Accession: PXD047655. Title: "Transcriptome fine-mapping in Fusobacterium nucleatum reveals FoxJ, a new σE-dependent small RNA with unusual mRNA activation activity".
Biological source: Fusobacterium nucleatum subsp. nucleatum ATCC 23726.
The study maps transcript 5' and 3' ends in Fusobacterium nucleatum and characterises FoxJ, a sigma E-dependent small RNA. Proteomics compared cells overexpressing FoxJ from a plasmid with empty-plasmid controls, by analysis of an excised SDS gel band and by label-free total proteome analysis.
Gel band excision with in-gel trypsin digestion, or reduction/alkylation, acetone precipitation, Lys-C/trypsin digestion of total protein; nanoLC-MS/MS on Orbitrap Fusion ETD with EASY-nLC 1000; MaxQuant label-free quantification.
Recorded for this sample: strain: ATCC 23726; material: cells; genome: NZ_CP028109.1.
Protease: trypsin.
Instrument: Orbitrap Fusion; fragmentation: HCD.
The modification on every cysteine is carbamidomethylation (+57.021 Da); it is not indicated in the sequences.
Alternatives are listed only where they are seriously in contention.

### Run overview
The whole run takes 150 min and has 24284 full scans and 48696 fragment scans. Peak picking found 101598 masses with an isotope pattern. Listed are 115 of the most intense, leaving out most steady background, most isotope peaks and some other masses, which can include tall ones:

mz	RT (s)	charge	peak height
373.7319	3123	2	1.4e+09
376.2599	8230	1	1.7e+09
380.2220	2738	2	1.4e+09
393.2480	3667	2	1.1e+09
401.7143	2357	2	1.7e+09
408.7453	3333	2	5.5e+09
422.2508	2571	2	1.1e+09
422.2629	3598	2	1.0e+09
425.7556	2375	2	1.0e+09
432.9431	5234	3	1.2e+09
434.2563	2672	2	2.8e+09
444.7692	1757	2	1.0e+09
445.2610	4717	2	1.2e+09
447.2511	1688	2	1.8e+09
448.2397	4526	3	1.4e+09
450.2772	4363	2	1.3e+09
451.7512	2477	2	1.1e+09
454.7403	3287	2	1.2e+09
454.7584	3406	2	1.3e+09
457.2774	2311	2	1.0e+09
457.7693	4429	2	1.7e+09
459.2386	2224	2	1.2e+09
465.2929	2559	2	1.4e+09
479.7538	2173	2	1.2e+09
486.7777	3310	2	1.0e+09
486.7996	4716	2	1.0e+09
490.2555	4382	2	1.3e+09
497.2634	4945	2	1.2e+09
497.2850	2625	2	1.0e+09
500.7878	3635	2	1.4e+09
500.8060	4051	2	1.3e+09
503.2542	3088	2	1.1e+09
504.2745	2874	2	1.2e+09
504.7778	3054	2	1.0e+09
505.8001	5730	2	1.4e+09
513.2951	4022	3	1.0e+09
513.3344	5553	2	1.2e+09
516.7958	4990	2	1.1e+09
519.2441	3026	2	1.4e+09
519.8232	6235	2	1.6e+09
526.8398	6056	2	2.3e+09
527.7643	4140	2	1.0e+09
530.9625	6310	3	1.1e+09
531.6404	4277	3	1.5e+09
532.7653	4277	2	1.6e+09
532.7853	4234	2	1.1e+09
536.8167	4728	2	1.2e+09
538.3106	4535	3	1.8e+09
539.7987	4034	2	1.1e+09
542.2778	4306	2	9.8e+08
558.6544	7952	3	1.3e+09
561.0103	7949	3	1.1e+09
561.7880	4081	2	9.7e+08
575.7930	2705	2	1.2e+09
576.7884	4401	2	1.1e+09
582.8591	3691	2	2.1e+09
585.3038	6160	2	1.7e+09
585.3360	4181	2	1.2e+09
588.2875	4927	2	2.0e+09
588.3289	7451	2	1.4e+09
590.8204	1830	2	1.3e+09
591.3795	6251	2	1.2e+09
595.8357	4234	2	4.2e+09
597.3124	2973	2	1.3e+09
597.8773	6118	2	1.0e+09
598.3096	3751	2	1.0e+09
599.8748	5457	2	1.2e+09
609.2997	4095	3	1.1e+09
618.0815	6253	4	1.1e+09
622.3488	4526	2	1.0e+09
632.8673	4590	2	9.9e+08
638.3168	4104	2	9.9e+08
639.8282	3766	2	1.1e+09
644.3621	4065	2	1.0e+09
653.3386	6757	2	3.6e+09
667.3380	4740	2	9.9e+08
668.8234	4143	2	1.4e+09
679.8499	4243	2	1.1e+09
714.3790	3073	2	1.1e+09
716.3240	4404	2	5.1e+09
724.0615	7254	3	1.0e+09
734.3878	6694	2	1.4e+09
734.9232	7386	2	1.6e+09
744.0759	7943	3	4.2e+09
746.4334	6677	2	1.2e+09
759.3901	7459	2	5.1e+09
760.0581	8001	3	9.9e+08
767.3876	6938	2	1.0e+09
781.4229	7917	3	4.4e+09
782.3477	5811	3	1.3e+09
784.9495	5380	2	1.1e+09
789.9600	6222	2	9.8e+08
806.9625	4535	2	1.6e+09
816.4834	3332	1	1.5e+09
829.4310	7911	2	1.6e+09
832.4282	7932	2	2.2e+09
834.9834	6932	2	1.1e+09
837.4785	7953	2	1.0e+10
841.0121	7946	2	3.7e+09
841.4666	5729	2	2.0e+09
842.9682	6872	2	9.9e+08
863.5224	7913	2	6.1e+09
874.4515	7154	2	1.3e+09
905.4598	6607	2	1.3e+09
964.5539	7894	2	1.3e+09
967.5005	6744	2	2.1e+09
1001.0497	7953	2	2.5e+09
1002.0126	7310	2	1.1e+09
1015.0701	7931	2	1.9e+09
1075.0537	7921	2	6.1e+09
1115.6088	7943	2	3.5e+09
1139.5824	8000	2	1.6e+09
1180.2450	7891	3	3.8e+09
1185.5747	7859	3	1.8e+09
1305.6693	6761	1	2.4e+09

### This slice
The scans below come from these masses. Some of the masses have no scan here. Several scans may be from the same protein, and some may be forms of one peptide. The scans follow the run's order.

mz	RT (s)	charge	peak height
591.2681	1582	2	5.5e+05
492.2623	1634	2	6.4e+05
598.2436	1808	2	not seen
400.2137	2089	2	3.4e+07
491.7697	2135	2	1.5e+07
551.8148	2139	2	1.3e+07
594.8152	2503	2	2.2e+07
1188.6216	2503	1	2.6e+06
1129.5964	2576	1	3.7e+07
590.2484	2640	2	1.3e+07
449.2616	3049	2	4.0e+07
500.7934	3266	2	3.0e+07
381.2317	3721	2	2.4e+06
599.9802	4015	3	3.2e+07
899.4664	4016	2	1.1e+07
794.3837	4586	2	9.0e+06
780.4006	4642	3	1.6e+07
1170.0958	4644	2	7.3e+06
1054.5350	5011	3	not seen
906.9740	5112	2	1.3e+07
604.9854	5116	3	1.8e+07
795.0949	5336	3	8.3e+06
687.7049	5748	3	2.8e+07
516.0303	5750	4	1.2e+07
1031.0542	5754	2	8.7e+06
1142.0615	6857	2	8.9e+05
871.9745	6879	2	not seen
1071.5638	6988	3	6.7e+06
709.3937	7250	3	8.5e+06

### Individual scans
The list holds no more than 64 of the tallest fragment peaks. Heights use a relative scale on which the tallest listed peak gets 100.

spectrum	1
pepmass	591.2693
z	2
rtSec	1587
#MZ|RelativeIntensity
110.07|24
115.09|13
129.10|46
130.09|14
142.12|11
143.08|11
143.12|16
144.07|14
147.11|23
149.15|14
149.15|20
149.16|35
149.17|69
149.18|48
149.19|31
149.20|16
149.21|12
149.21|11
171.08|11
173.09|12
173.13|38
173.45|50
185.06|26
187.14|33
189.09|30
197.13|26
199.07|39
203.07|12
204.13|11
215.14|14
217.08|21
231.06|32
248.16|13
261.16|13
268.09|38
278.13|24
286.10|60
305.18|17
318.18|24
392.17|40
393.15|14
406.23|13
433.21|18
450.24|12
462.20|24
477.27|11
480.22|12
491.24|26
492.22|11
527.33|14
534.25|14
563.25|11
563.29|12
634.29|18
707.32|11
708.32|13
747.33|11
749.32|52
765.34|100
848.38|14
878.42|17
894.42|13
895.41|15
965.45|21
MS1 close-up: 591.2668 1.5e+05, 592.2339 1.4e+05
Fragment matches: y1 +K = 147.11 | y2 +N = 261.16 | y3 +G = 318.18 | y4 +N[Deamidated] = 433.21 | y5 +T = 534.25 | y7 +SS = 708.32 | y8 +G = 765.34 | y9 +I = 878.42 | y10 +S = 965.45 | b2 +DT = 217.08 | y1-H2O = 129.10 | y1-NH3 = 130.09 | y8-H2O = 747.33 | b2-H2O = 199.07 | b3-H2O = 286.10 | a2 = 189.09
Candidate sequences:
#1 DTSIGSSTN[Deamidated]GNK (prob. 98%)
Protein: Outer membrane autotransporter barrel domain protein (HMPREF0397_0489, D5RBA4)

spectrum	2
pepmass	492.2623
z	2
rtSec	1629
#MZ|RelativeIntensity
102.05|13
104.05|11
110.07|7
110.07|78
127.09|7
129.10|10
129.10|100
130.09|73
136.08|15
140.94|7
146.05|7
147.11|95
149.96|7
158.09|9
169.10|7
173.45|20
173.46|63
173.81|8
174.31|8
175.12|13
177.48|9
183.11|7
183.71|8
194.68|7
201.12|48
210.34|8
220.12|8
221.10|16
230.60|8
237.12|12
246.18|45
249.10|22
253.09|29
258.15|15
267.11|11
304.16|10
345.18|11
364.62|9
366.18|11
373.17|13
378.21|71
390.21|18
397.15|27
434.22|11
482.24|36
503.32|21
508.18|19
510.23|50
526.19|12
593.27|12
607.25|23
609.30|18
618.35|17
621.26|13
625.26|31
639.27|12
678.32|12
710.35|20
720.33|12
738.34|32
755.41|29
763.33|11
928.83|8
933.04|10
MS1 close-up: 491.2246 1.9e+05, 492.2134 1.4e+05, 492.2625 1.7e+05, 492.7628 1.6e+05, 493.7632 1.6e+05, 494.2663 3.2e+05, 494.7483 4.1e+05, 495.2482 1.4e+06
Fragment matches: y1 +K = 147.11 | y2 +V = 246.18 | y5 +SGI = 503.32 | y6 +N[Deamidated] = 618.35 | y7 +H = 755.41 | y7++ = 378.21 | b3 +VEH = 366.18 | b6 +N[Deamidated]SG = 625.26 | b7 +I = 738.34 | y1-H2O = 129.10 | y1-NH3 = 130.09 | b6-H2O = 607.25 | b7-H2O = 720.33 | a2 = 201.12 | a7 = 710.35 | int. EH-H2O = 249.10 | int. HN[Deamidated] = 253.09 | int. SGI = 258.15 | int. EH = 267.11 | int. N[Deamidated]SGI = 373.17 | int. HN[Deamidated]SG = 397.15 | imm(E) = 102.05 | imm(H) = 110.07
Candidate sequences:
#1 VEHN[Deamidated]SGIVK (prob. 99%)
Protein: Outer membrane autotransporter barrel domain protein (HMPREF0397_0489, D5RBA4)

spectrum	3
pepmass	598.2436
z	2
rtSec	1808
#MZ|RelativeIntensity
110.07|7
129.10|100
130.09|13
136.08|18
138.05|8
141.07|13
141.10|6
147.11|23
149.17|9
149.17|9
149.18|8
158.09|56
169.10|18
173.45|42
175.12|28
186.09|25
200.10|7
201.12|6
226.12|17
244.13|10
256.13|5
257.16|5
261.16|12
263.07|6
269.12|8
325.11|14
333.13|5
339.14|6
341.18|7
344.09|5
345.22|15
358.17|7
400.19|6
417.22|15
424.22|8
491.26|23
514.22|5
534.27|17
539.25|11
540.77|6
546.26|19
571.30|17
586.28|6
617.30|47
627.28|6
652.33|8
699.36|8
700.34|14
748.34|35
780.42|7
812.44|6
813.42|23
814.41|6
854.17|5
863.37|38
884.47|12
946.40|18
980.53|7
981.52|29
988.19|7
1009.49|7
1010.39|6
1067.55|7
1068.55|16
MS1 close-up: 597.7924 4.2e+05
Fragment matches: y1 +R = 175.12 | y3 +NQ = 417.22 | y4 +E = 546.26 | y5 +A = 617.30 | y6 +M = 748.34 | y7 +D = 863.37 | b2 +NA = 186.09 | b3 +M[Oxidation] = 333.13 | y3-NH3 = 400.19 | y8-CH4SO = 946.40 | b3-CH4SO = 269.12 | a2 = 158.09
Candidate sequences:
#1 NAM[Oxidation]DMAENQR (prob. 99%)
Protein: Outer membrane autotransporter barrel domain protein (HMPREF0397_0489, D5RBA4)
Another precursor seems to contribute: NANDKIDYNK, 2+, precursor 597.79. Ions: y1 = 147.11 | y2 = 261.16 | y3 = 424.22 | y4 = 539.25 | y5 = 652.33 | y6 = 780.42 | y8 = 1009.49

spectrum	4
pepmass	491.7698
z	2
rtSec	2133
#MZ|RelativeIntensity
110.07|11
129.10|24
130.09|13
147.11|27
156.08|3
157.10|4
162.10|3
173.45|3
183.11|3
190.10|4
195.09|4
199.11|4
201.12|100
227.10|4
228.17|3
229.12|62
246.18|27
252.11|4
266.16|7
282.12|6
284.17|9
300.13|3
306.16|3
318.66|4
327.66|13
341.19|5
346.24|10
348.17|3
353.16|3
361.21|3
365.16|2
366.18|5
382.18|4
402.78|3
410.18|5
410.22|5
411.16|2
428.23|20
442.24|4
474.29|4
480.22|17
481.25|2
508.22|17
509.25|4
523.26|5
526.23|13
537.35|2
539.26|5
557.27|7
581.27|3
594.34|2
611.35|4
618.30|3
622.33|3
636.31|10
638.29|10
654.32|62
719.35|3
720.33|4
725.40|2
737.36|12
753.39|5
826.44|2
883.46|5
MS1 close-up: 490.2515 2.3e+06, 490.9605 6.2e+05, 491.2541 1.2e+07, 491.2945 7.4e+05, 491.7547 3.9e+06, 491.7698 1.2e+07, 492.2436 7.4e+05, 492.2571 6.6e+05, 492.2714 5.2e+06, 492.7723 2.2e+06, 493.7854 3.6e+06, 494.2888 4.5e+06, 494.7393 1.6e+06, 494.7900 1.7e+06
Against scan 2, the neutral mass is about 0.99 Da lighter. The peaks in common include scan 2's b3, y1 and y2. Moved by the same mass: scan 2's b7 to 737.36.
Fragment matches: y1 +K = 147.11 | y2 +V = 246.18 | y8 = 883.46 | y8++ = 442.24 | b2 +VE = 229.12 | b3 +H = 366.18 | b4 +N = 480.22 | b7 +SGI = 737.36 | y1-H2O = 129.10 | y1-NH3 = 130.09 | y2-H2O = 228.17 | b3-H2O = 348.17 | b7-H2O = 719.35 | b7-NH3 = 720.33 | a2 = 201.12 | int. HN = 252.11 | imm(H) = 110.07
Candidate sequences:
#1 VEHNSGIVK (prob. 99%)
Protein: Outer membrane autotransporter barrel domain protein (HMPREF0397_0489, D5RBA4)

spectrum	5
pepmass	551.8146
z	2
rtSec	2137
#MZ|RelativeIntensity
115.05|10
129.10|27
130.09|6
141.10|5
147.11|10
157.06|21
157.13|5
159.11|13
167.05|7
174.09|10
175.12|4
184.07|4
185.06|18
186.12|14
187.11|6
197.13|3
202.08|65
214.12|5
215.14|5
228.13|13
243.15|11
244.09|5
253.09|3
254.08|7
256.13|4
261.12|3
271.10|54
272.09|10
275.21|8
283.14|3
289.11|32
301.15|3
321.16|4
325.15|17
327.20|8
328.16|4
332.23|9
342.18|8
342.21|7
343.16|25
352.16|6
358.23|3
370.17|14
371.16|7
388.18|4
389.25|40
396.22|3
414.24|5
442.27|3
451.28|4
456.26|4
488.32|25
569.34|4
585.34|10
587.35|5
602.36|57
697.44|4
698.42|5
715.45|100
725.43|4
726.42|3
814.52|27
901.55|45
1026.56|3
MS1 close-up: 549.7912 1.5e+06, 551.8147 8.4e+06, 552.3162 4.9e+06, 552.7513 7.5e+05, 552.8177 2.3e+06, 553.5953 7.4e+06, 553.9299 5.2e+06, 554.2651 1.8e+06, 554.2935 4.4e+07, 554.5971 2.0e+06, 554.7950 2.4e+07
Fragment matches: y1 +K = 147.11 | y2 +K = 275.21 | y3 +G = 332.23 | y4 +G = 389.25 | y5 +V = 488.32 | y6 +N = 602.36 | y7 +I = 715.45 | y7++ = 358.23 | y8 +V = 814.52 | y9 +S = 901.55 | y9++ = 451.28 | b2 +SN = 202.08 | b3 +S = 289.11 | b4 +V = 388.18 | y1-H2O = 129.10 | y1-NH3 = 130.09 | y6-NH3 = 585.34 | y7-NH3 = 698.42 | y9-H2O++ = 442.27 | b2-H2O = 184.07 | b2-NH3 = 185.06 | b3-H2O = 271.10 | b3-NH3 = 272.09 | b4-H2O = 370.17 | b4-NH3 = 371.16 | a2 = 174.09 | a3 = 261.12 | int. GG = 115.05 | int. SV-CO = 159.11 | int. GK = 186.12 | int. SV = 187.11 | int. NV = 214.12 | int. IN = 228.13 | int. GGK = 243.15 | int. NSV-H2O = 283.14 | int. NSV = 301.15 | int. VIN = 327.20 | int. NVGG = 328.16 | int. VGGK = 342.21 | int. NSVI = 414.24
Candidate sequences:
#1 SNSVINVGGKK (prob. 99%)
Protein: Outer membrane autotransporter barrel domain protein (HMPREF0397_0489, D5RBA4)

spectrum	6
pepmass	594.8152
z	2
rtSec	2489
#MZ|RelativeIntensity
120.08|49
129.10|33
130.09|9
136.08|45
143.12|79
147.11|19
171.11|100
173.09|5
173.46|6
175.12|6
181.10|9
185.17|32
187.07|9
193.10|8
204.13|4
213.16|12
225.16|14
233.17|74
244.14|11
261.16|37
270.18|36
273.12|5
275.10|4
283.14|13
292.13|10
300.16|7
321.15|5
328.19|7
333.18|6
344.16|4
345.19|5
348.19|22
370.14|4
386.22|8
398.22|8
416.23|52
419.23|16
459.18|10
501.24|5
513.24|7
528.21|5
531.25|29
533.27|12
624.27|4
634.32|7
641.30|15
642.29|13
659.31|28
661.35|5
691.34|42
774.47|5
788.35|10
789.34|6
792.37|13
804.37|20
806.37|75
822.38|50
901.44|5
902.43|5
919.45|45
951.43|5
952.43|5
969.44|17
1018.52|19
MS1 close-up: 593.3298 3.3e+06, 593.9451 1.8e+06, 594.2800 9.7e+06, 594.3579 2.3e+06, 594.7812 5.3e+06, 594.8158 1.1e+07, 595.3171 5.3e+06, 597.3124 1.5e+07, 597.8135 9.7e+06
Fragment matches: y1 +K = 147.11 | y2 +N = 261.16 | y3 +S = 348.19 | y4 +A = 419.23 | y5 +N = 533.27 | y6 +T = 634.32 | y7 +G = 691.34 | y8 +D = 806.37 | y9 +L = 919.45 | y10 +V = 1018.52 | b2 +AV = 171.11 | b3 +V = 270.18 | y1-H2O = 129.10 | y1-NH3 = 130.09 | y8-H2O = 788.35 | y8-NH3 = 789.34 | y9-H2O = 901.44 | y9-NH3 = 902.43 | a2 = 143.12 | int. VL-CO = 185.17 | int. VL = 213.16 | int. GTN = 273.12 | int. VLD = 328.19 | int. GTNA = 344.16
Candidate sequences:
#1 AVVLDGTNASNK (prob. 99%)
Protein: Outer membrane autotransporter barrel domain protein (HMPREF0397_0489, D5RBA4)

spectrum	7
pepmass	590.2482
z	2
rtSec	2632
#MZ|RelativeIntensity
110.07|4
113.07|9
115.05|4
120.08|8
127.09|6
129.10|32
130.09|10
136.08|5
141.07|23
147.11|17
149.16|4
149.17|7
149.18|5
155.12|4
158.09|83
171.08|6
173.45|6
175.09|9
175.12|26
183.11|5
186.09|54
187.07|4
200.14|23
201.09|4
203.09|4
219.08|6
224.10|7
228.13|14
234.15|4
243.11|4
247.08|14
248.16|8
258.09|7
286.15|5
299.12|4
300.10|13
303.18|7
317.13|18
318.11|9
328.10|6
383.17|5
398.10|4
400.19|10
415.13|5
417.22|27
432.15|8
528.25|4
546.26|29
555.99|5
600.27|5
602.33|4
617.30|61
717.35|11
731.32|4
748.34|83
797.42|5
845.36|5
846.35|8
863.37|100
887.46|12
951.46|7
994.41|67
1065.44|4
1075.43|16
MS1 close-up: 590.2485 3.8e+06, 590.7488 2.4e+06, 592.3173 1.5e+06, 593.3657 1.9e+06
Relative to scan 3, the neutral mass is about 15.99 Da lighter. Shared peaks include that scan's b2, y1, y3, y4, y5, y6 and y7. Shifted by that mass: scan 3's b3 to 317.13.
Fragment matches: y1 +R = 175.12 | y2 +Q = 303.18 | y3 +N = 417.22 | y4 +E = 546.26 | y5 +A = 617.30 | y6 +M = 748.34 | y7 +D = 863.37 | y8 +M = 994.41 | y9 +A = 1065.44 | b2 +NA = 186.09 | b3 +M = 317.13 | b4 +D = 432.15 | y2-NH3 = 286.15 | y3-NH3 = 400.19 | y4-H2O = 528.25 | y5-NH3 = 600.27 | y6-NH3 = 731.32 | y7-H2O = 845.36 | y7-NH3 = 846.35 | b3-H2O = 299.12 | b3-NH3 = 300.10 | b4-NH3 = 415.13 | a2 = 158.09 | int. AM-CO = 175.09 | int. AE = 201.09 | int. AM = 203.09 | int. MD-CO = 219.08 | int. NQ = 243.11 | int. MD = 247.08 | int. AMD = 318.11
Candidate sequences:
#1 NAMDMAENQR (prob. 99%)
Protein: Outer membrane autotransporter barrel domain protein (HMPREF0397_0489, D5RBA4)

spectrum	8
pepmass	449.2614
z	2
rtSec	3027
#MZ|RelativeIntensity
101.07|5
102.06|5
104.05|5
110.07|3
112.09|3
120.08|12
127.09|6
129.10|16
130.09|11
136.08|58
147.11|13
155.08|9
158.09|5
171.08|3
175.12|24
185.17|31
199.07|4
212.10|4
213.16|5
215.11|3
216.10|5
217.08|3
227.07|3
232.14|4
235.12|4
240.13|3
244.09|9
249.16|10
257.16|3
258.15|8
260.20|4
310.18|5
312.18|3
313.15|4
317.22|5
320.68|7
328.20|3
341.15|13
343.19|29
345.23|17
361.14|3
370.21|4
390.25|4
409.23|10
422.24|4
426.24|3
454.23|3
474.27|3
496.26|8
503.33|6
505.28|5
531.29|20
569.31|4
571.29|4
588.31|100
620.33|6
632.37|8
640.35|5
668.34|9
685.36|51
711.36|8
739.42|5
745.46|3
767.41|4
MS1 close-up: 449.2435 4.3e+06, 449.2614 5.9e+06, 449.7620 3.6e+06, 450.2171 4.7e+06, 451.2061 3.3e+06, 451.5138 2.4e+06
Fragment matches: y1 +R = 175.12 | y2 +G = 232.14 | y3 +I = 345.23 | y4 +E = 474.27 | y5 +G = 531.29 | y6 +G = 588.31 | y7 +P = 685.36 | y7++ = 343.19 | b2 +VL = 213.16 | y1-NH3 = 158.09 | y2-NH3 = 215.11 | y3-NH3 = 328.20 | y6-NH3 = 571.29 | y7-NH3 = 668.34 | a2 = 185.17 | int. PG-CO = 127.09 | int. PG = 155.08 | int. PGG = 212.10 | int. GGE = 244.09 | int. PGGE = 341.15 | int. PGGEI = 454.23 | imm(E) = 102.06 | imm(R-NH3) = 112.09
Candidate sequences:
#1 VLPGGEIGR (prob. 99%)
Protein: Outer membrane autotransporter barrel domain protein (HMPREF0397_0489, D5RBA4)
Another precursor seems to contribute: INEDGAIEISKR, 3+, precursor 448.91. Ions: y3 = 390.25 | y4 = 503.33 | y5 = 632.37 | y6 = 745.46

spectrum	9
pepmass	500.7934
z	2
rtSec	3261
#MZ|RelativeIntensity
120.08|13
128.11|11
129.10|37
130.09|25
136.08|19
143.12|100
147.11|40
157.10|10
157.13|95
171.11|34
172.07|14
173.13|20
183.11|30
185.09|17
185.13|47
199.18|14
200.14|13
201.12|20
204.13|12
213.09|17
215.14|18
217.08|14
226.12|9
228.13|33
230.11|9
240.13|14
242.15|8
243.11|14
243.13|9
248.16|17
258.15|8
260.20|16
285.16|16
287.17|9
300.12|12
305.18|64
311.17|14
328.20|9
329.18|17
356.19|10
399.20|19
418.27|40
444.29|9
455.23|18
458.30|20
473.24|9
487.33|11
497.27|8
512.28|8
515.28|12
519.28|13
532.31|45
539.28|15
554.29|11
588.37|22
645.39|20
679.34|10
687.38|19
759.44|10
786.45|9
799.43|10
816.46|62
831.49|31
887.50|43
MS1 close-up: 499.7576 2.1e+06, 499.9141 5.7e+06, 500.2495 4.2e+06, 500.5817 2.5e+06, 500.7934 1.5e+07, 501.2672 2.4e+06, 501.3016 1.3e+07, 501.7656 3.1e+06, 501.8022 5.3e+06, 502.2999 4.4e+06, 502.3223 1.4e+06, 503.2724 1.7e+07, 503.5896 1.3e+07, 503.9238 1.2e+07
Fragment matches: y1 +K = 147.11 | y2 +T = 248.16 | y3 +G = 305.18 | y4 +I = 418.27 | y5 +N = 532.31 | y6 +I = 645.39 | y7 +N = 759.44 | y8 +G = 816.46 | y9 +A = 887.50 | b2 +LA = 185.13 | b3 +G = 242.15 | b4 +N = 356.19 | y1-H2O = 129.10 | y1-NH3 = 130.09 | y3-H2O = 287.17 | y5-NH3 = 515.28 | y5-NH3++ = 258.15 | y8-NH3 = 799.43 | a2 = 157.13 | a4 = 328.20 | int. IG-CO = 143.12 | int. IG = 171.11 | int. GN = 172.07 | int. NI-CO = 200.14 | int. NI = 228.13 | int. AGN = 243.11 | int. GNI = 285.16 | int. GNIN = 399.20
Candidate sequences:
#1 LAGNINIGTK (prob. 99%)
Protein: Outer membrane autotransporter barrel domain protein (HMPREF0397_0489, D5RBA4)

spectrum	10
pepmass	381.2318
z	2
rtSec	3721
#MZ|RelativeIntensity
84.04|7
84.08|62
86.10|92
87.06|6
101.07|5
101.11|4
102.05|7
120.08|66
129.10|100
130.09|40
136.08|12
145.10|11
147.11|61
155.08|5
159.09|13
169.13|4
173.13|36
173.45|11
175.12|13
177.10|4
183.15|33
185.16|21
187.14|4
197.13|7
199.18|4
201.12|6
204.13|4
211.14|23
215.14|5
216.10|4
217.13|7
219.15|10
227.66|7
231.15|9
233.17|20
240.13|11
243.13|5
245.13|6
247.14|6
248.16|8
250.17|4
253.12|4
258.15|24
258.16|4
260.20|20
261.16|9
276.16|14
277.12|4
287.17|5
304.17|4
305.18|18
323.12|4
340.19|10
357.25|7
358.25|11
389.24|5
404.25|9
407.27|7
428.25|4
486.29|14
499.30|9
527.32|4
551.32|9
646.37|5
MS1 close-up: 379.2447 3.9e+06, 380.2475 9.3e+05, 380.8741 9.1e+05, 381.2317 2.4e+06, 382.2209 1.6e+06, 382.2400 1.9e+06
Fragment matches: y1 +K = 147.11 | y2 +G = 204.13 | y3 +G = 261.16 | y1-H2O = 129.10 | y1-NH3 = 130.09 | a1 = 101.11 | int. TGG = 216.10 | imm(K-NH3) = 84.08 | imm(L/I) = 86.10
Candidate sequences:
#1 KIGTTGGK (prob. 45%)
Protein: a variant or close relative of Outer membrane autotransporter barrel domain protein (HMPREF0397_0489, D5RBA4), if the peptide is right

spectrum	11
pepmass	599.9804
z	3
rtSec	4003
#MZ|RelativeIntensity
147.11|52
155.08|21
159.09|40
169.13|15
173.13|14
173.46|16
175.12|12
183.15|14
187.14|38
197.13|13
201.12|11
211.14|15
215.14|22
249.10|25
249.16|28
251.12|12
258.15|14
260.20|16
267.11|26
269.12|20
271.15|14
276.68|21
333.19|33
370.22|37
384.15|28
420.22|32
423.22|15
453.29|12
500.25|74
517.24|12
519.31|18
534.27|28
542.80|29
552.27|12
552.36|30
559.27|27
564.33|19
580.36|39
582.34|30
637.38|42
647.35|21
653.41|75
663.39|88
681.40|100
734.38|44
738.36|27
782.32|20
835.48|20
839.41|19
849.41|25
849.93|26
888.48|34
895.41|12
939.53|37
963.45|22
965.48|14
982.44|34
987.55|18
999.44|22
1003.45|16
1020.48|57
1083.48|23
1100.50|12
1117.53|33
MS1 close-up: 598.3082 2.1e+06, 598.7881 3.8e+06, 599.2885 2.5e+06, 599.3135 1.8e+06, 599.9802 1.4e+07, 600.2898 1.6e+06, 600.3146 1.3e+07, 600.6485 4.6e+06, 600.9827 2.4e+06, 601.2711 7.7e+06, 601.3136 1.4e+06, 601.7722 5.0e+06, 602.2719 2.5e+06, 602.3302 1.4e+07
Fragment matches: y1 +K = 147.11 | y2 +W = 333.19 | y3 +S = 420.22 | y4 +N = 534.27 | y5 +L = 647.35 | y6 +S = 734.38 | y7 +D = 849.41 | y8 +N = 963.45 | y9 +G = 1020.48 | y10 +P = 1117.53 | y10++ = 559.27 | y16++ = 849.93 | b4 = 370.22 | b6 +PL = 580.36 | b7 +T = 681.40 | b9 +PG = 835.48 | y4-NH3 = 517.24 | y9-NH3 = 1003.45 | y10-NH3 = 1100.50 | b7-H2O = 663.39 | a6 = 552.36 | a7 = 653.41 | int. PG = 155.08 | int. SL-CO = 173.13 | int. PL-CO = 183.15 | int. LT-CO = 187.14 | int. LT-H2O = 197.13 | int. SL = 201.12 | int. PL = 211.14 | int. LT = 215.14 | int. PGN = 269.12 | int. GGR = 271.15 | int. PGND = 384.15 | imm(W) = 159.09
Candidate sequences:
#1 VGGRPLTPGNDSLNSWK (prob. 99%)
Protein: Outer membrane autotransporter barrel domain protein (HMPREF0397_0489, D5RBA4)

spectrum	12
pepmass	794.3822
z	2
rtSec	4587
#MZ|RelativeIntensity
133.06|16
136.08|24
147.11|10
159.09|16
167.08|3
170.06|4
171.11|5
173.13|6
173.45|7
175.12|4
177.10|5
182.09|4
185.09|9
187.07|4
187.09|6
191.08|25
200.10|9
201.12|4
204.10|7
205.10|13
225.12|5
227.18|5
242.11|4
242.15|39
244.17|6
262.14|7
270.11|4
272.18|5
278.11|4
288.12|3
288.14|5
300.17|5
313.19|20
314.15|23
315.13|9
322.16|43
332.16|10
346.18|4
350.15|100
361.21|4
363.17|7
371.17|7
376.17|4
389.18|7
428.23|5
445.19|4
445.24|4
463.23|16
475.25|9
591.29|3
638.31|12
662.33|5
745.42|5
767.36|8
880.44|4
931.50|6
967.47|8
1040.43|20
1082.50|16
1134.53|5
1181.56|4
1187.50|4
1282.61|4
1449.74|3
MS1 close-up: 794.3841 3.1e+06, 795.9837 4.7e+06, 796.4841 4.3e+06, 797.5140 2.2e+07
Fragment matches: y1 +K = 147.11 | y2 +D = 262.14 | y3 +V = 361.21 | y4 +N = 475.25 | y5 +Y = 638.31 | y6 +E = 767.36 | y7 +L = 880.44 | y8 +S = 967.47 | y9 +D = 1082.50 | y10 +V = 1181.56 | y10++ = 591.29 | y11 +T = 1282.61 | b2 +FG = 205.10 | b2-H2O = 187.09 | b3-H2O = 288.14 | b4-H2O = 389.18 | a2 = 177.10 | int. DSLE = 445.19 | imm(Y) = 136.08
Candidate sequences:
#1 FGTTVDSLEYNVDK (prob. 99%)
Protein: Outer membrane autotransporter barrel domain protein (HMPREF0397_0489, D5RBA4)

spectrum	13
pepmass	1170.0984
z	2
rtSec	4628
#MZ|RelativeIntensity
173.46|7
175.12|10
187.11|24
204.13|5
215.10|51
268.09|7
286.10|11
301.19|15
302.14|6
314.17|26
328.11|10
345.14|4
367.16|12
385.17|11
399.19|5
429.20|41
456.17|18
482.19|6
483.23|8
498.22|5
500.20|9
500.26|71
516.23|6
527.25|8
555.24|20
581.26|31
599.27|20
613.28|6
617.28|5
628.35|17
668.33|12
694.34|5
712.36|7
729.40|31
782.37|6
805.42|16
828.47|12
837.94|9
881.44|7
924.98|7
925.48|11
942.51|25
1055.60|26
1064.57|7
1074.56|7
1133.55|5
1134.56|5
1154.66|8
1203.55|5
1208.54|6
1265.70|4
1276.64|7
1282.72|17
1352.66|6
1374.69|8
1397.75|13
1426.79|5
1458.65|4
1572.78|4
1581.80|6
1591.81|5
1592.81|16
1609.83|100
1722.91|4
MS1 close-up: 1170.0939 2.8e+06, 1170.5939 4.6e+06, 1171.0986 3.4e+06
Fragment matches: y1 +R = 175.12 | y4 +PNN = 500.26 | y5 +K = 628.35 | y6 +T = 729.40 | y7 +V = 828.47 | y8 +N = 942.51 | y9 +I = 1055.60 | y10 +V = 1154.66 | y11 +Q = 1282.72 | y12 +D = 1397.75 | y14 +PD = 1609.83 | y14++ = 805.42 | y15 +I = 1722.91 | b2 +DV = 215.10 | b3 +V = 314.17 | b4 +D = 429.20 | b5 +S = 516.23 | b6 +T = 617.28 | y4-NH3 = 483.23 | y8-NH3 = 925.48 | y11-NH3 = 1265.70 | y14-H2O = 1591.81 | b5-H2O = 498.22 | b6-H2O = 599.27 | b7-H2O = 712.36 | a2 = 187.11 | int. VDS = 302.14 | int. PDD = 328.11 | int. PDDQ = 456.17 | int. PDDQV = 555.24 | int. PDDQVI = 668.33
Candidate sequences:
#1 DVVDSTIPDDQVINVTKPNNR (prob. 99%)
Protein: Outer membrane autotransporter barrel domain protein (HMPREF0397_0489, D5RBA4)

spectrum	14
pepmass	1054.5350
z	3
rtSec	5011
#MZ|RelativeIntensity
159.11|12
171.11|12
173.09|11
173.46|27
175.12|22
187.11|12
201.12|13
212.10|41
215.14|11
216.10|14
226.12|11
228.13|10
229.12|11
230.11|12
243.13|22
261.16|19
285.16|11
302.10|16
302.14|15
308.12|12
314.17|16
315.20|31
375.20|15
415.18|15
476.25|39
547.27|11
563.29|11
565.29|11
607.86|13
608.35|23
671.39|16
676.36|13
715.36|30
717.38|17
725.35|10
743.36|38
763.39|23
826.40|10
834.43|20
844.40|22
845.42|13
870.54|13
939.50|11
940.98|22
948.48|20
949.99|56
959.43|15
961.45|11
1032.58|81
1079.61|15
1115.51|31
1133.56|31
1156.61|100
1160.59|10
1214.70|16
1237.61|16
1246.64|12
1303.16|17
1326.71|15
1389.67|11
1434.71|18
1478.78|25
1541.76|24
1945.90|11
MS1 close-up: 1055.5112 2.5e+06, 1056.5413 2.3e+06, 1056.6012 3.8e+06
Fragment matches: y2 +NK = 261.16 | y3 +N = 375.20 | y4 +T = 476.25 | y6 +SI = 676.36 | y7 +S = 763.39 | y8 +A = 834.43 | y9 +N = 948.48 | y11 +GQ = 1133.56 | y12 +L = 1246.64 | y14 +GM = 1434.71 | y22++ = 1160.59 | b2 +AT = 173.09 | b3 +G = 230.11 | b3-H2O = 212.10 | int. GIN = 285.16
Candidate sequences:
#1 ATGINTGNININSKESIGMLGQNASSITNNK (prob. 90%)
Protein: a variant or close relative of Outer membrane autotransporter barrel domain protein (HMPREF0397_0489, D5RBA4)

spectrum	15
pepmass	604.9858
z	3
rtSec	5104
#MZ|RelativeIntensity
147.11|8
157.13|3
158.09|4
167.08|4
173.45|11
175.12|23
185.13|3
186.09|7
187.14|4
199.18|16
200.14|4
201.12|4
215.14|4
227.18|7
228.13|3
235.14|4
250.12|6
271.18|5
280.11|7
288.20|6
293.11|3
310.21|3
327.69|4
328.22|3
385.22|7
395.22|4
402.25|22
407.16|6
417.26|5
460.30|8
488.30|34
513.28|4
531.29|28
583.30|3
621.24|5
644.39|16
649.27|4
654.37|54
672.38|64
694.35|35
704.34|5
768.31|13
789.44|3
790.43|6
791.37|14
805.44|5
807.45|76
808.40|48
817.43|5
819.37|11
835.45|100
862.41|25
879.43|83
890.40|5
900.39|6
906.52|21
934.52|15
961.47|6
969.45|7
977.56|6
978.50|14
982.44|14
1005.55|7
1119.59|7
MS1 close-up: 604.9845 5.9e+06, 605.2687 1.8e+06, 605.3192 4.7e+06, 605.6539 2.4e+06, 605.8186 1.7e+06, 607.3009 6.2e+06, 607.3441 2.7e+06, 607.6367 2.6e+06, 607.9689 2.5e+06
Fragment matches: y1 +R = 175.12 | y2 +L = 288.20 | y3 +N = 402.25 | y4 +E = 531.29 | y5 +Y = 694.35 | y6 +N = 808.40 | y7 +A = 879.43 | y8 +V = 978.50 | b3 +RLF = 417.26 | b4 +A = 488.30 | b6 +PS = 672.38 | b7 +Y = 835.45 | b8 +V = 934.52 | b9 +A = 1005.55 | b10 +N = 1119.59 | y1-NH3 = 158.09 | y2-NH3 = 271.18 | y3-NH3 = 385.22 | y4-H2O = 513.28 | y6-NH3 = 791.37 | y7-NH3 = 862.41 | y8-NH3 = 961.47 | b6-H2O = 654.37 | b6-H2O++ = 327.69 | b7-H2O = 817.43 | a4 = 460.30 | a6 = 644.39 | a7 = 807.45 | a8 = 906.52 | a9 = 977.56 | int. AN = 186.09 | int. NL-CO = 200.14 | int. NL = 228.13 | int. YE = 293.11 | int. NYE = 407.16
Candidate sequences:
#1 RLFAPSYVANYENLR (prob. 99%)
Protein: Outer membrane autotransporter barrel domain protein (HMPREF0397_0489, D5RBA4)

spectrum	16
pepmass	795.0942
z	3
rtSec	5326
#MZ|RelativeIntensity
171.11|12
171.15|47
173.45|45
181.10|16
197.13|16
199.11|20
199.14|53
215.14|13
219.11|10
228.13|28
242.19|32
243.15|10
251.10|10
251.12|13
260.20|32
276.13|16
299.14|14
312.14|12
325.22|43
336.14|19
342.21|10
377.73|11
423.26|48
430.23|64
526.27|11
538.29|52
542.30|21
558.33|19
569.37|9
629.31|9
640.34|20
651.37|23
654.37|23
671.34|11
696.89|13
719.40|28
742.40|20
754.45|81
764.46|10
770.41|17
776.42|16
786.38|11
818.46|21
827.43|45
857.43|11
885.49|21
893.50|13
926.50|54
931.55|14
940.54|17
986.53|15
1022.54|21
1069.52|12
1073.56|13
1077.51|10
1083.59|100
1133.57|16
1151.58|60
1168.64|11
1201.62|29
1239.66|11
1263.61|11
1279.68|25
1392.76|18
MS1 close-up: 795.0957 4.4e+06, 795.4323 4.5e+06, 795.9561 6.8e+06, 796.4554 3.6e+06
Fragment matches: y4 = 430.23 | y5 +K = 558.33 | y7 +PV = 754.45 | y7++ = 377.73 | y8 +M = 885.49 | y9 +T = 986.53 | y10 +P = 1083.59 | y10++ = 542.30 | b2 +NK = 243.15 | b3 +V = 342.21 | b6 +EEA = 671.34 | b7 +V = 770.41 | b8 +G = 827.43 | b9 +V = 926.50 | b10 +F = 1073.56 | b12 +AG = 1201.62 | int. AVG = 228.13 | int. FAG = 276.13 | int. PVK = 325.22 | int. PTMPV = 526.27 | int. PTMPVK = 654.37
Candidate sequences:
#1 NKVEEAVGVFAGVPTMPVKPGEK (prob. 99%)
Protein: Outer membrane autotransporter barrel domain protein (HMPREF0397_0489, D5RBA4)

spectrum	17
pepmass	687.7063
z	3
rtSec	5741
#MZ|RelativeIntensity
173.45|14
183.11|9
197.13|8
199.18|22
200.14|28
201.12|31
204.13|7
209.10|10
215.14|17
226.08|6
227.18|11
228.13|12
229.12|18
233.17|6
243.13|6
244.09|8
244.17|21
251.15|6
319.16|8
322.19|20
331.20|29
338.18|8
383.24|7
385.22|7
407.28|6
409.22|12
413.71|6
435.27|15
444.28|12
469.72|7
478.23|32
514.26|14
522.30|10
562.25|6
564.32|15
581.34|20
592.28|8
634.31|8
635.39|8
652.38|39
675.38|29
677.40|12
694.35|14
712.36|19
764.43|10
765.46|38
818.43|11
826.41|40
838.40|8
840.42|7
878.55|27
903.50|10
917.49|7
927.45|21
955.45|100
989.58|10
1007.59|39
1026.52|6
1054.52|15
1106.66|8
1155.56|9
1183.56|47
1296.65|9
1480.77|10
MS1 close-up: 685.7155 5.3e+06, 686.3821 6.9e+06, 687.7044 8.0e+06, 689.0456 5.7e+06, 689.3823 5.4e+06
Fragment matches: y2 +PK = 244.17 | y3 +S = 331.20 | y4 +I = 444.28 | y5 +H = 581.34 | y6 +A = 652.38 | y7 +L = 765.46 | y7++ = 383.24 | y8 +I = 878.55 | y9 +E = 1007.59 | y10 +V = 1106.66 | b2 +DL = 229.12 | b3 +R = 385.22 | b4 +E = 514.26 | b6 +PT = 712.36 | b7 +N = 826.41 | b7++ = 413.71 | b8 +E = 955.45 | b8++ = 478.23 | b9 +V = 1054.52 | b10 +E = 1183.56 | b10++ = 592.28 | b11 +I = 1296.65 | b13 +LA = 1480.77 | y5-NH3 = 564.32 | y9-H2O = 989.58 | b6-H2O = 694.35 | b8-NH3++ = 469.72 | a2 = 201.12 | a8 = 927.45 | a9 = 1026.52 | a10 = 1155.56 | int. IL-CO = 199.18 | int. AH = 209.10 | int. EI-CO = 215.14 | int. NE-H2O = 226.08 | int. IL = 227.18 | int. EI = 243.13 | int. NE = 244.09 | int. HI = 251.15 | int. LAH = 322.19 | int. HIS = 338.18 | int. AHIS = 409.22 | int. ILAH = 435.27
Candidate sequences:
#1 DLREPTNEVEILAHISPK (prob. 99%)
Protein: Outer membrane autotransporter barrel domain protein (HMPREF0397_0489, D5RBA4)

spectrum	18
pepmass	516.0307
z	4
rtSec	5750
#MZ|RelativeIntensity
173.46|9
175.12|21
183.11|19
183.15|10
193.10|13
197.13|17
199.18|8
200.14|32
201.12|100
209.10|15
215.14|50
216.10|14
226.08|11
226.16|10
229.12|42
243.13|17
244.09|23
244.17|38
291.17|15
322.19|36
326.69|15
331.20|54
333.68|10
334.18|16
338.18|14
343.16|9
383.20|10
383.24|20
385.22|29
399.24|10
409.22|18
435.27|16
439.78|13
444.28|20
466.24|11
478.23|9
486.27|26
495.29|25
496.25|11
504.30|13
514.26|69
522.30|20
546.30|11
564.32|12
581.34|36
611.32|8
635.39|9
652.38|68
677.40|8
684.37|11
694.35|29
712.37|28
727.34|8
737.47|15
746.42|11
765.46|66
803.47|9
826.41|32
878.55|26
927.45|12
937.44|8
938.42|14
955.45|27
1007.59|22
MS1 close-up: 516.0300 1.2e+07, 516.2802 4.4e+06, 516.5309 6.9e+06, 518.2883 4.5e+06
The same neutral mass as scan 17, in a different charge state and at about the same time. Shared peaks include that scan's y3, y4, y5, y6, y7, y7++, y8 and y9.
Fragment matches: y2 +PK = 244.17 | y3 +S = 331.20 | y4 +I = 444.28 | y5 +H = 581.34 | y5++ = 291.17 | y6 +A = 652.38 | y6++ = 326.69 | y7 +L = 765.46 | y7++ = 383.24 | y8 +I = 878.55 | y8++ = 439.78 | y9 +E = 1007.59 | y9++ = 504.30 | b2 +DL = 229.12 | b3 +R = 385.22 | b4 +E = 514.26 | b5 +P = 611.32 | b6 +T = 712.37 | b7 +N = 826.41 | b8 +E = 955.45 | b8++ = 478.23 | y2-H2O = 226.16 | y5-NH3 = 564.32 | y9-H2O++ = 495.29 | b4-H2O = 496.25 | b6-H2O = 694.35 | b8-H2O = 937.44 | b8-NH3 = 938.42 | a2 = 201.12 | a4 = 486.27 | a6 = 684.37 | a8 = 927.45 | int. AH = 209.10 | int. EI-CO = 215.14 | int. TN = 216.10 | int. NE-H2O = 226.08 | int. EI = 243.13 | int. NE = 244.09 | int. LAH = 322.19 | int. HIS = 338.18 | int. NEV = 343.16 | int. REP = 383.20 | int. LRE = 399.24 | int. AHIS = 409.22 | int. ILAH = 435.27
Candidate sequences:
#1 DLREPTNEVEILAHISPK (prob. 99%)
Protein: Outer membrane autotransporter barrel domain protein (HMPREF0397_0489, D5RBA4)

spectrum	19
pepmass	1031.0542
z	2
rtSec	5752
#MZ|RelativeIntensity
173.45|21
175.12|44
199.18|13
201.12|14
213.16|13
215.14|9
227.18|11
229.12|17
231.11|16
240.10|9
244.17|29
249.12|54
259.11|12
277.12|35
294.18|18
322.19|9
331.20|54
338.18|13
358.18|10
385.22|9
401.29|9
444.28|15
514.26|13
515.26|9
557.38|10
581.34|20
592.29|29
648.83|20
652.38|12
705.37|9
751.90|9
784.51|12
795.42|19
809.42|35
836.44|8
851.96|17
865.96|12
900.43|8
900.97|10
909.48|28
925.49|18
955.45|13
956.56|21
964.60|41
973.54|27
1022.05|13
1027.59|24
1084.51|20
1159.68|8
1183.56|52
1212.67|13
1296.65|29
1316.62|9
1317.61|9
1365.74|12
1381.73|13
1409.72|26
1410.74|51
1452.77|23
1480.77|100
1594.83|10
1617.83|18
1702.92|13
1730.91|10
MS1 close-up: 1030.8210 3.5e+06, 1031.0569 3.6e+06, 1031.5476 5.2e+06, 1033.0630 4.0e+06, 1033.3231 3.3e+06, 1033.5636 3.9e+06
Same neutral mass as scan 18, at another charge and at about the same time. Shared peaks include that scan's b3, b4, b8, y2, y3, y4, y5 and y6.
Fragment matches: y2 +PK = 244.17 | y3 +S = 331.20 | y4 +I = 444.28 | y5 +H = 581.34 | y6 +A = 652.38 | y17++ = 973.54 | b2 +DL = 229.12 | b3 +R = 385.22 | b4 +E = 514.26 | b8 = 955.45 | b10 +VE = 1183.56 | b10++ = 592.29 | b11 +I = 1296.65 | b11++ = 648.83 | b12 +L = 1409.72 | b12++ = 705.37 | b13 +A = 1480.77 | b14 +H = 1617.83 | b14++ = 809.42 | b15 +I = 1730.91 | b15++ = 865.96 | b16++ +S = 909.48 | a2 = 201.12 | a12 = 1381.73 | a13 = 1452.77 | a15 = 1702.92 | precursor-H2O++ = 1022.05 | int. IL-CO = 199.18 | int. IL = 227.18 | int. LAH = 322.19 | int. HIS = 338.18
Candidate sequences:
#1 DLREPTNEVEILAHISPK (prob. 99%)
Protein: Outer membrane autotransporter barrel domain protein (HMPREF0397_0489, D5RBA4)

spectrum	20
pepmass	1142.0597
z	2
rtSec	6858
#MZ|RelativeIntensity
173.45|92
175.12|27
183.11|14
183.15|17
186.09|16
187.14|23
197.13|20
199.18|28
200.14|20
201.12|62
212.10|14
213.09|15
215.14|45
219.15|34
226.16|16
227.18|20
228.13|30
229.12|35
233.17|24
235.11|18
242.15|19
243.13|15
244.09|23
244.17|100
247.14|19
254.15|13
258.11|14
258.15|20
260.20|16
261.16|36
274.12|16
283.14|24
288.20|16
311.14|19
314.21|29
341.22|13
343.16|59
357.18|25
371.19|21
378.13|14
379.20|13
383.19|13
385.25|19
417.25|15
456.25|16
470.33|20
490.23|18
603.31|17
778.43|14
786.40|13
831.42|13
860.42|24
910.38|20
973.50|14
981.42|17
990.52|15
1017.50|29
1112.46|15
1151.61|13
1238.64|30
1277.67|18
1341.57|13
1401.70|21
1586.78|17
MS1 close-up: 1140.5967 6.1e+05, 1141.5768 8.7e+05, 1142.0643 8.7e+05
Fragment matches: y2 +PK = 244.17 | y9 = 990.52 | y12 +GMV = 1277.67 | b2 +DI = 229.12 | b3 +N = 343.16 | b4 +L = 456.25 | y2-H2O = 226.16 | y9-NH3 = 973.50 | a2 = 201.12 | int. GVP = 254.15 | int. INL = 341.22 | int. EGVP = 383.19 | int. VFNE = 490.23
Candidate sequences:
#1 DINLNGSGSFGMVTVFNEGVPK selected as M+1 (prob. 50%)
#2 DINLN[Deamidated]GSGSFGMVTVFNEGVPK (prob. 25%)
Protein: Outer membrane autotransporter barrel domain protein (HMPREF0397_0489, D5RBA4), if the peptide is right

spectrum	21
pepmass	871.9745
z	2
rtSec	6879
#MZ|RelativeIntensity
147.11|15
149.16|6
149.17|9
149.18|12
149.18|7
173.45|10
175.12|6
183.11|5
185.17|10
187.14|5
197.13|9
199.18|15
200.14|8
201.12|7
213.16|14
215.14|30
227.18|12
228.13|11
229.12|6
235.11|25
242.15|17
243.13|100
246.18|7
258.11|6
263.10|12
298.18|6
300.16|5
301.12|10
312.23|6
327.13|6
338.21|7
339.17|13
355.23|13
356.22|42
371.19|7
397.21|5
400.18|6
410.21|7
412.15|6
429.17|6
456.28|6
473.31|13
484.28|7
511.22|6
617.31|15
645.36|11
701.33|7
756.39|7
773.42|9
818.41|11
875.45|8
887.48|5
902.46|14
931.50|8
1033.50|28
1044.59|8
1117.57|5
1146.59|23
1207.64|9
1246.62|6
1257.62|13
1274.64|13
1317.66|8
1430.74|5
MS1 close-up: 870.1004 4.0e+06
Fragment matches: y1 +K = 147.11 | y2 +V = 246.18 | y4 +QV = 473.31 | y6 +GD = 645.36 | y7 +Q = 773.42 | y8 +E = 902.46 | y9 +M = 1033.50 | y10 +L = 1146.59 | y11 +Q = 1274.64 | b2 +LE = 243.13 | b3 +L = 356.22 | y4-NH3 = 456.28 | y7-NH3 = 756.39 | y11-NH3 = 1257.62 | b3-H2O = 338.21 | a2 = 215.14 | int. LI-CO = 199.18 | int. QV-CO = 200.14 | int. LI = 227.18 | int. QV = 228.13 | int. IQ = 242.15 | int. EQ = 258.11 | int. QGD = 301.12 | int. LIQ = 355.23 | int. GDQV = 400.18 | int. QGDQ = 429.17 | int. ELIQ = 484.28
Candidate sequences:
#1 LELIQLMEQGDQVVK (prob. 99%)
Protein: Outer membrane autotransporter barrel domain protein (HMPREF0397_0489, D5RBA4)

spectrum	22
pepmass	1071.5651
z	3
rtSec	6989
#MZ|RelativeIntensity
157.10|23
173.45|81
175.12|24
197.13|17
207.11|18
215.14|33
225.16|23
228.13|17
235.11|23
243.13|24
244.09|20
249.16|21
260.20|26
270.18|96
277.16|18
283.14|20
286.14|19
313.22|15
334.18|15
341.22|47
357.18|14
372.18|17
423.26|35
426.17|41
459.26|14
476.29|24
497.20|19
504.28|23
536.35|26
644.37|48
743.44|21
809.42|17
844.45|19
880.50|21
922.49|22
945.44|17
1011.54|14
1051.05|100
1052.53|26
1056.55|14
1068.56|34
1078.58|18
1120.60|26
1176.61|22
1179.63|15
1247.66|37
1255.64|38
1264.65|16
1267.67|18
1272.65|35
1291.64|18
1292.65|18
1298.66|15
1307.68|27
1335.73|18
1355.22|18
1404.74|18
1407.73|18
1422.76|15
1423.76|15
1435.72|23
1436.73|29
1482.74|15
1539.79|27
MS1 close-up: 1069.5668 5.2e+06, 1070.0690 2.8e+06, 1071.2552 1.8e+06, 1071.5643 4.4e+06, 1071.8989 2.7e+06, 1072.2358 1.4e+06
Fragment matches: y2 +LK = 260.20 | y3 +Y = 423.26 | y4 +L = 536.35 | y11 = 1255.64 | y14 +GNL = 1539.79 | b2 +GV = 157.10 | b3 +L = 270.18 | b4 +A = 341.22 | b5 +Y = 504.28 | b12 = 1335.73 | b13 +S = 1422.76 | b17++ = 922.49 | b13-H2O = 1404.74 | a4 = 313.22 | a5 = 476.29 | int. LEN = 357.18 | b13 M+1 = 1423.76
Candidate sequences:
#1 GVLAYLENSKFISHLGNLGATQNTM[Oxidation]LYLK selected as M+1 (prob. 70%)
#2 GVLAYLEN[Deamidated]SKFISHLGNLGATQNTM[Oxidation]LYLK (prob. 10%)
Protein: a variant or close relative of Outer membrane autotransporter barrel domain protein (HMPREF0397_0489, D5RBA4), if the peptide is right

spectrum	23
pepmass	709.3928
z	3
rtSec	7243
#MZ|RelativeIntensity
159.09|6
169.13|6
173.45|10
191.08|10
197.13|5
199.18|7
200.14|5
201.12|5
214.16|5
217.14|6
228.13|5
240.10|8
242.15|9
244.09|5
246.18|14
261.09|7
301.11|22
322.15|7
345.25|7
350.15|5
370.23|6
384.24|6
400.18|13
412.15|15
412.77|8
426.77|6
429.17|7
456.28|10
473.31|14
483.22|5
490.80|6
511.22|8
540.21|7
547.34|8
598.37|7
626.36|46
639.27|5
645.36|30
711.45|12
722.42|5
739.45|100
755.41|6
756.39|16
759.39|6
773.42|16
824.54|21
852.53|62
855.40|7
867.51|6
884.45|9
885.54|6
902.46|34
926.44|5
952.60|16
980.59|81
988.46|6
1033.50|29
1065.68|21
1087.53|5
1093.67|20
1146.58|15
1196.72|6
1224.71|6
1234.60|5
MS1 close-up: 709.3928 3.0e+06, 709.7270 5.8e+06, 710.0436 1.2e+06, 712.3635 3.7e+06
Against scan 21, the neutral mass is about 383.22 Da heavier. Shared peaks include that scan's y2, y4, y6, y7, y8, y9 and y10. Moved by the same mass: that scan's b2 to 626.36 (b5 here), b3 to 739.45 (b6 here).
Fragment matches: y2 +VK = 246.18 | y3 +V = 345.25 | y4 +Q = 473.31 | y6 +GD = 645.36 | y7 +Q = 773.42 | y8 +E = 902.46 | y9 +M = 1033.50 | y10 +L = 1146.58 | b2 +NL = 228.13 | b3 +R = 384.24 | b5 +LE = 626.36 | b6 +L = 739.45 | b6++ = 370.23 | b7 +I = 852.53 | b7++ = 426.77 | b8 +Q = 980.59 | b8++ = 490.80 | b9 +L = 1093.67 | b9++ = 547.34 | b10 +M = 1224.71 | y4-NH3 = 456.28 | y7-H2O = 755.41 | y7-NH3 = 756.39 | y8-H2O = 884.45 | b6-NH3 = 722.42 | a2 = 200.14 | a5 = 598.37 | a6 = 711.45 | a7 = 824.54 | a8 = 952.60 | a9 = 1065.68 | a10 = 1196.72 | int. IQ-CO = 214.16 | int. IQ = 242.15 | int. DQ = 244.09 | int. ME = 261.09 | int. QGD = 301.11 | int. GDQV = 400.18 | int. QGDQ = 429.17
Candidate sequences:
#1 NLRLELIQLMEQGDQVVK (prob. 99%)
Protein: Outer membrane autotransporter barrel domain protein (HMPREF0397_0489, D5RBA4)

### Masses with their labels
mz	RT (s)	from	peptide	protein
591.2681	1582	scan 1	DTSIGSSTN[Deamidated]GNK	Outer membrane autotransporter barrel domain protein (D5RBA4)
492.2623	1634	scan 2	VEHN[Deamidated]SGIVK	Outer membrane autotransporter barrel domain protein (D5RBA4)
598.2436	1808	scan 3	NAM[Oxidation]DMAENQR	Outer membrane autotransporter barrel domain protein (D5RBA4)
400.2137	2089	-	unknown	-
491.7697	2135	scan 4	VEHNSGIVK	Outer membrane autotransporter barrel domain protein (D5RBA4)
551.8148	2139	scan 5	SNSVINVGGKK	Outer membrane autotransporter barrel domain protein (D5RBA4)
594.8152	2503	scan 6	AVVLDGTNASNK	Outer membrane autotransporter barrel domain protein (D5RBA4)
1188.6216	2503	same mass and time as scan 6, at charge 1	AVVLDGTNASNK	Outer membrane autotransporter barrel domain protein (D5RBA4)
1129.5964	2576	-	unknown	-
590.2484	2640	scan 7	NAMDMAENQR	Outer membrane autotransporter barrel domain protein (D5RBA4)
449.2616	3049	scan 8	VLPGGEIGR	Outer membrane autotransporter barrel domain protein (D5RBA4)
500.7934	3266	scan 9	LAGNINIGTK	Outer membrane autotransporter barrel domain protein (D5RBA4)
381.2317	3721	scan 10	KIGTTGGK (only a guess)	a variant or close relative of Outer membrane autotransporter barrel domain protein (D5RBA4), if the peptide is right
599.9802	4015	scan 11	VGGRPLTPGNDSLNSWK	Outer membrane autotransporter barrel domain protein (D5RBA4)
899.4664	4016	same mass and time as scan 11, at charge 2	VGGRPLTPGNDSLNSWK	Outer membrane autotransporter barrel domain protein (D5RBA4)
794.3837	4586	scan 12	FGTTVDSLEYNVDK	Outer membrane autotransporter barrel domain protein (D5RBA4)
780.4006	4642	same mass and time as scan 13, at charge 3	DVVDSTIPDDQVINVTKPNNR	Outer membrane autotransporter barrel domain protein (D5RBA4)
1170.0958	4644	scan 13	DVVDSTIPDDQVINVTKPNNR	Outer membrane autotransporter barrel domain protein (D5RBA4)
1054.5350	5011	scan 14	ATGINTGNININSKESIGMLGQNASSITNNK	a variant or close relative of Outer membrane autotransporter barrel domain protein (D5RBA4)
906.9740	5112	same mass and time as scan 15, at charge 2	RLFAPSYVANYENLR	Outer membrane autotransporter barrel domain protein (D5RBA4)
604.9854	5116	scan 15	RLFAPSYVANYENLR	Outer membrane autotransporter barrel domain protein (D5RBA4)
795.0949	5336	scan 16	NKVEEAVGVFAGVPTMPVKPGEK	Outer membrane autotransporter barrel domain protein (D5RBA4)
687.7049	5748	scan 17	DLREPTNEVEILAHISPK	Outer membrane autotransporter barrel domain protein (D5RBA4)
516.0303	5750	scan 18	DLREPTNEVEILAHISPK	Outer membrane autotransporter barrel domain protein (D5RBA4)
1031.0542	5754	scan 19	DLREPTNEVEILAHISPK	Outer membrane autotransporter barrel domain protein (D5RBA4)
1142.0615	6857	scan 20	DINLNGSGSFGMVTVFNEGVPK selected as M+1 (only a guess)	Outer membrane autotransporter barrel domain protein (D5RBA4), if the peptide is right
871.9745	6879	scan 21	LELIQLMEQGDQVVK	Outer membrane autotransporter barrel domain protein (D5RBA4)
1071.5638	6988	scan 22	GVLAYLENSKFISHLGNLGATQNTM[Oxidation]LYLK selected as M+1 (uncertain)	a variant or close relative of Outer membrane autotransporter barrel domain protein (D5RBA4), if the peptide is right
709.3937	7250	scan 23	NLRLELIQLMEQGDQVVK	Outer membrane autotransporter barrel domain protein (D5RBA4)

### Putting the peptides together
- Scans 1, 2, 3, 4, 5, 6, 7, 8, 9, 11, 12, 13, 14, 15, 16, 17, 18, 19, 21 and 23: 16 peptides of Outer membrane autotransporter barrel domain protein (HMPREF0397_0489, D5RBA4) or of its close relatives. Scans 10, 20 and 22 may belong here too.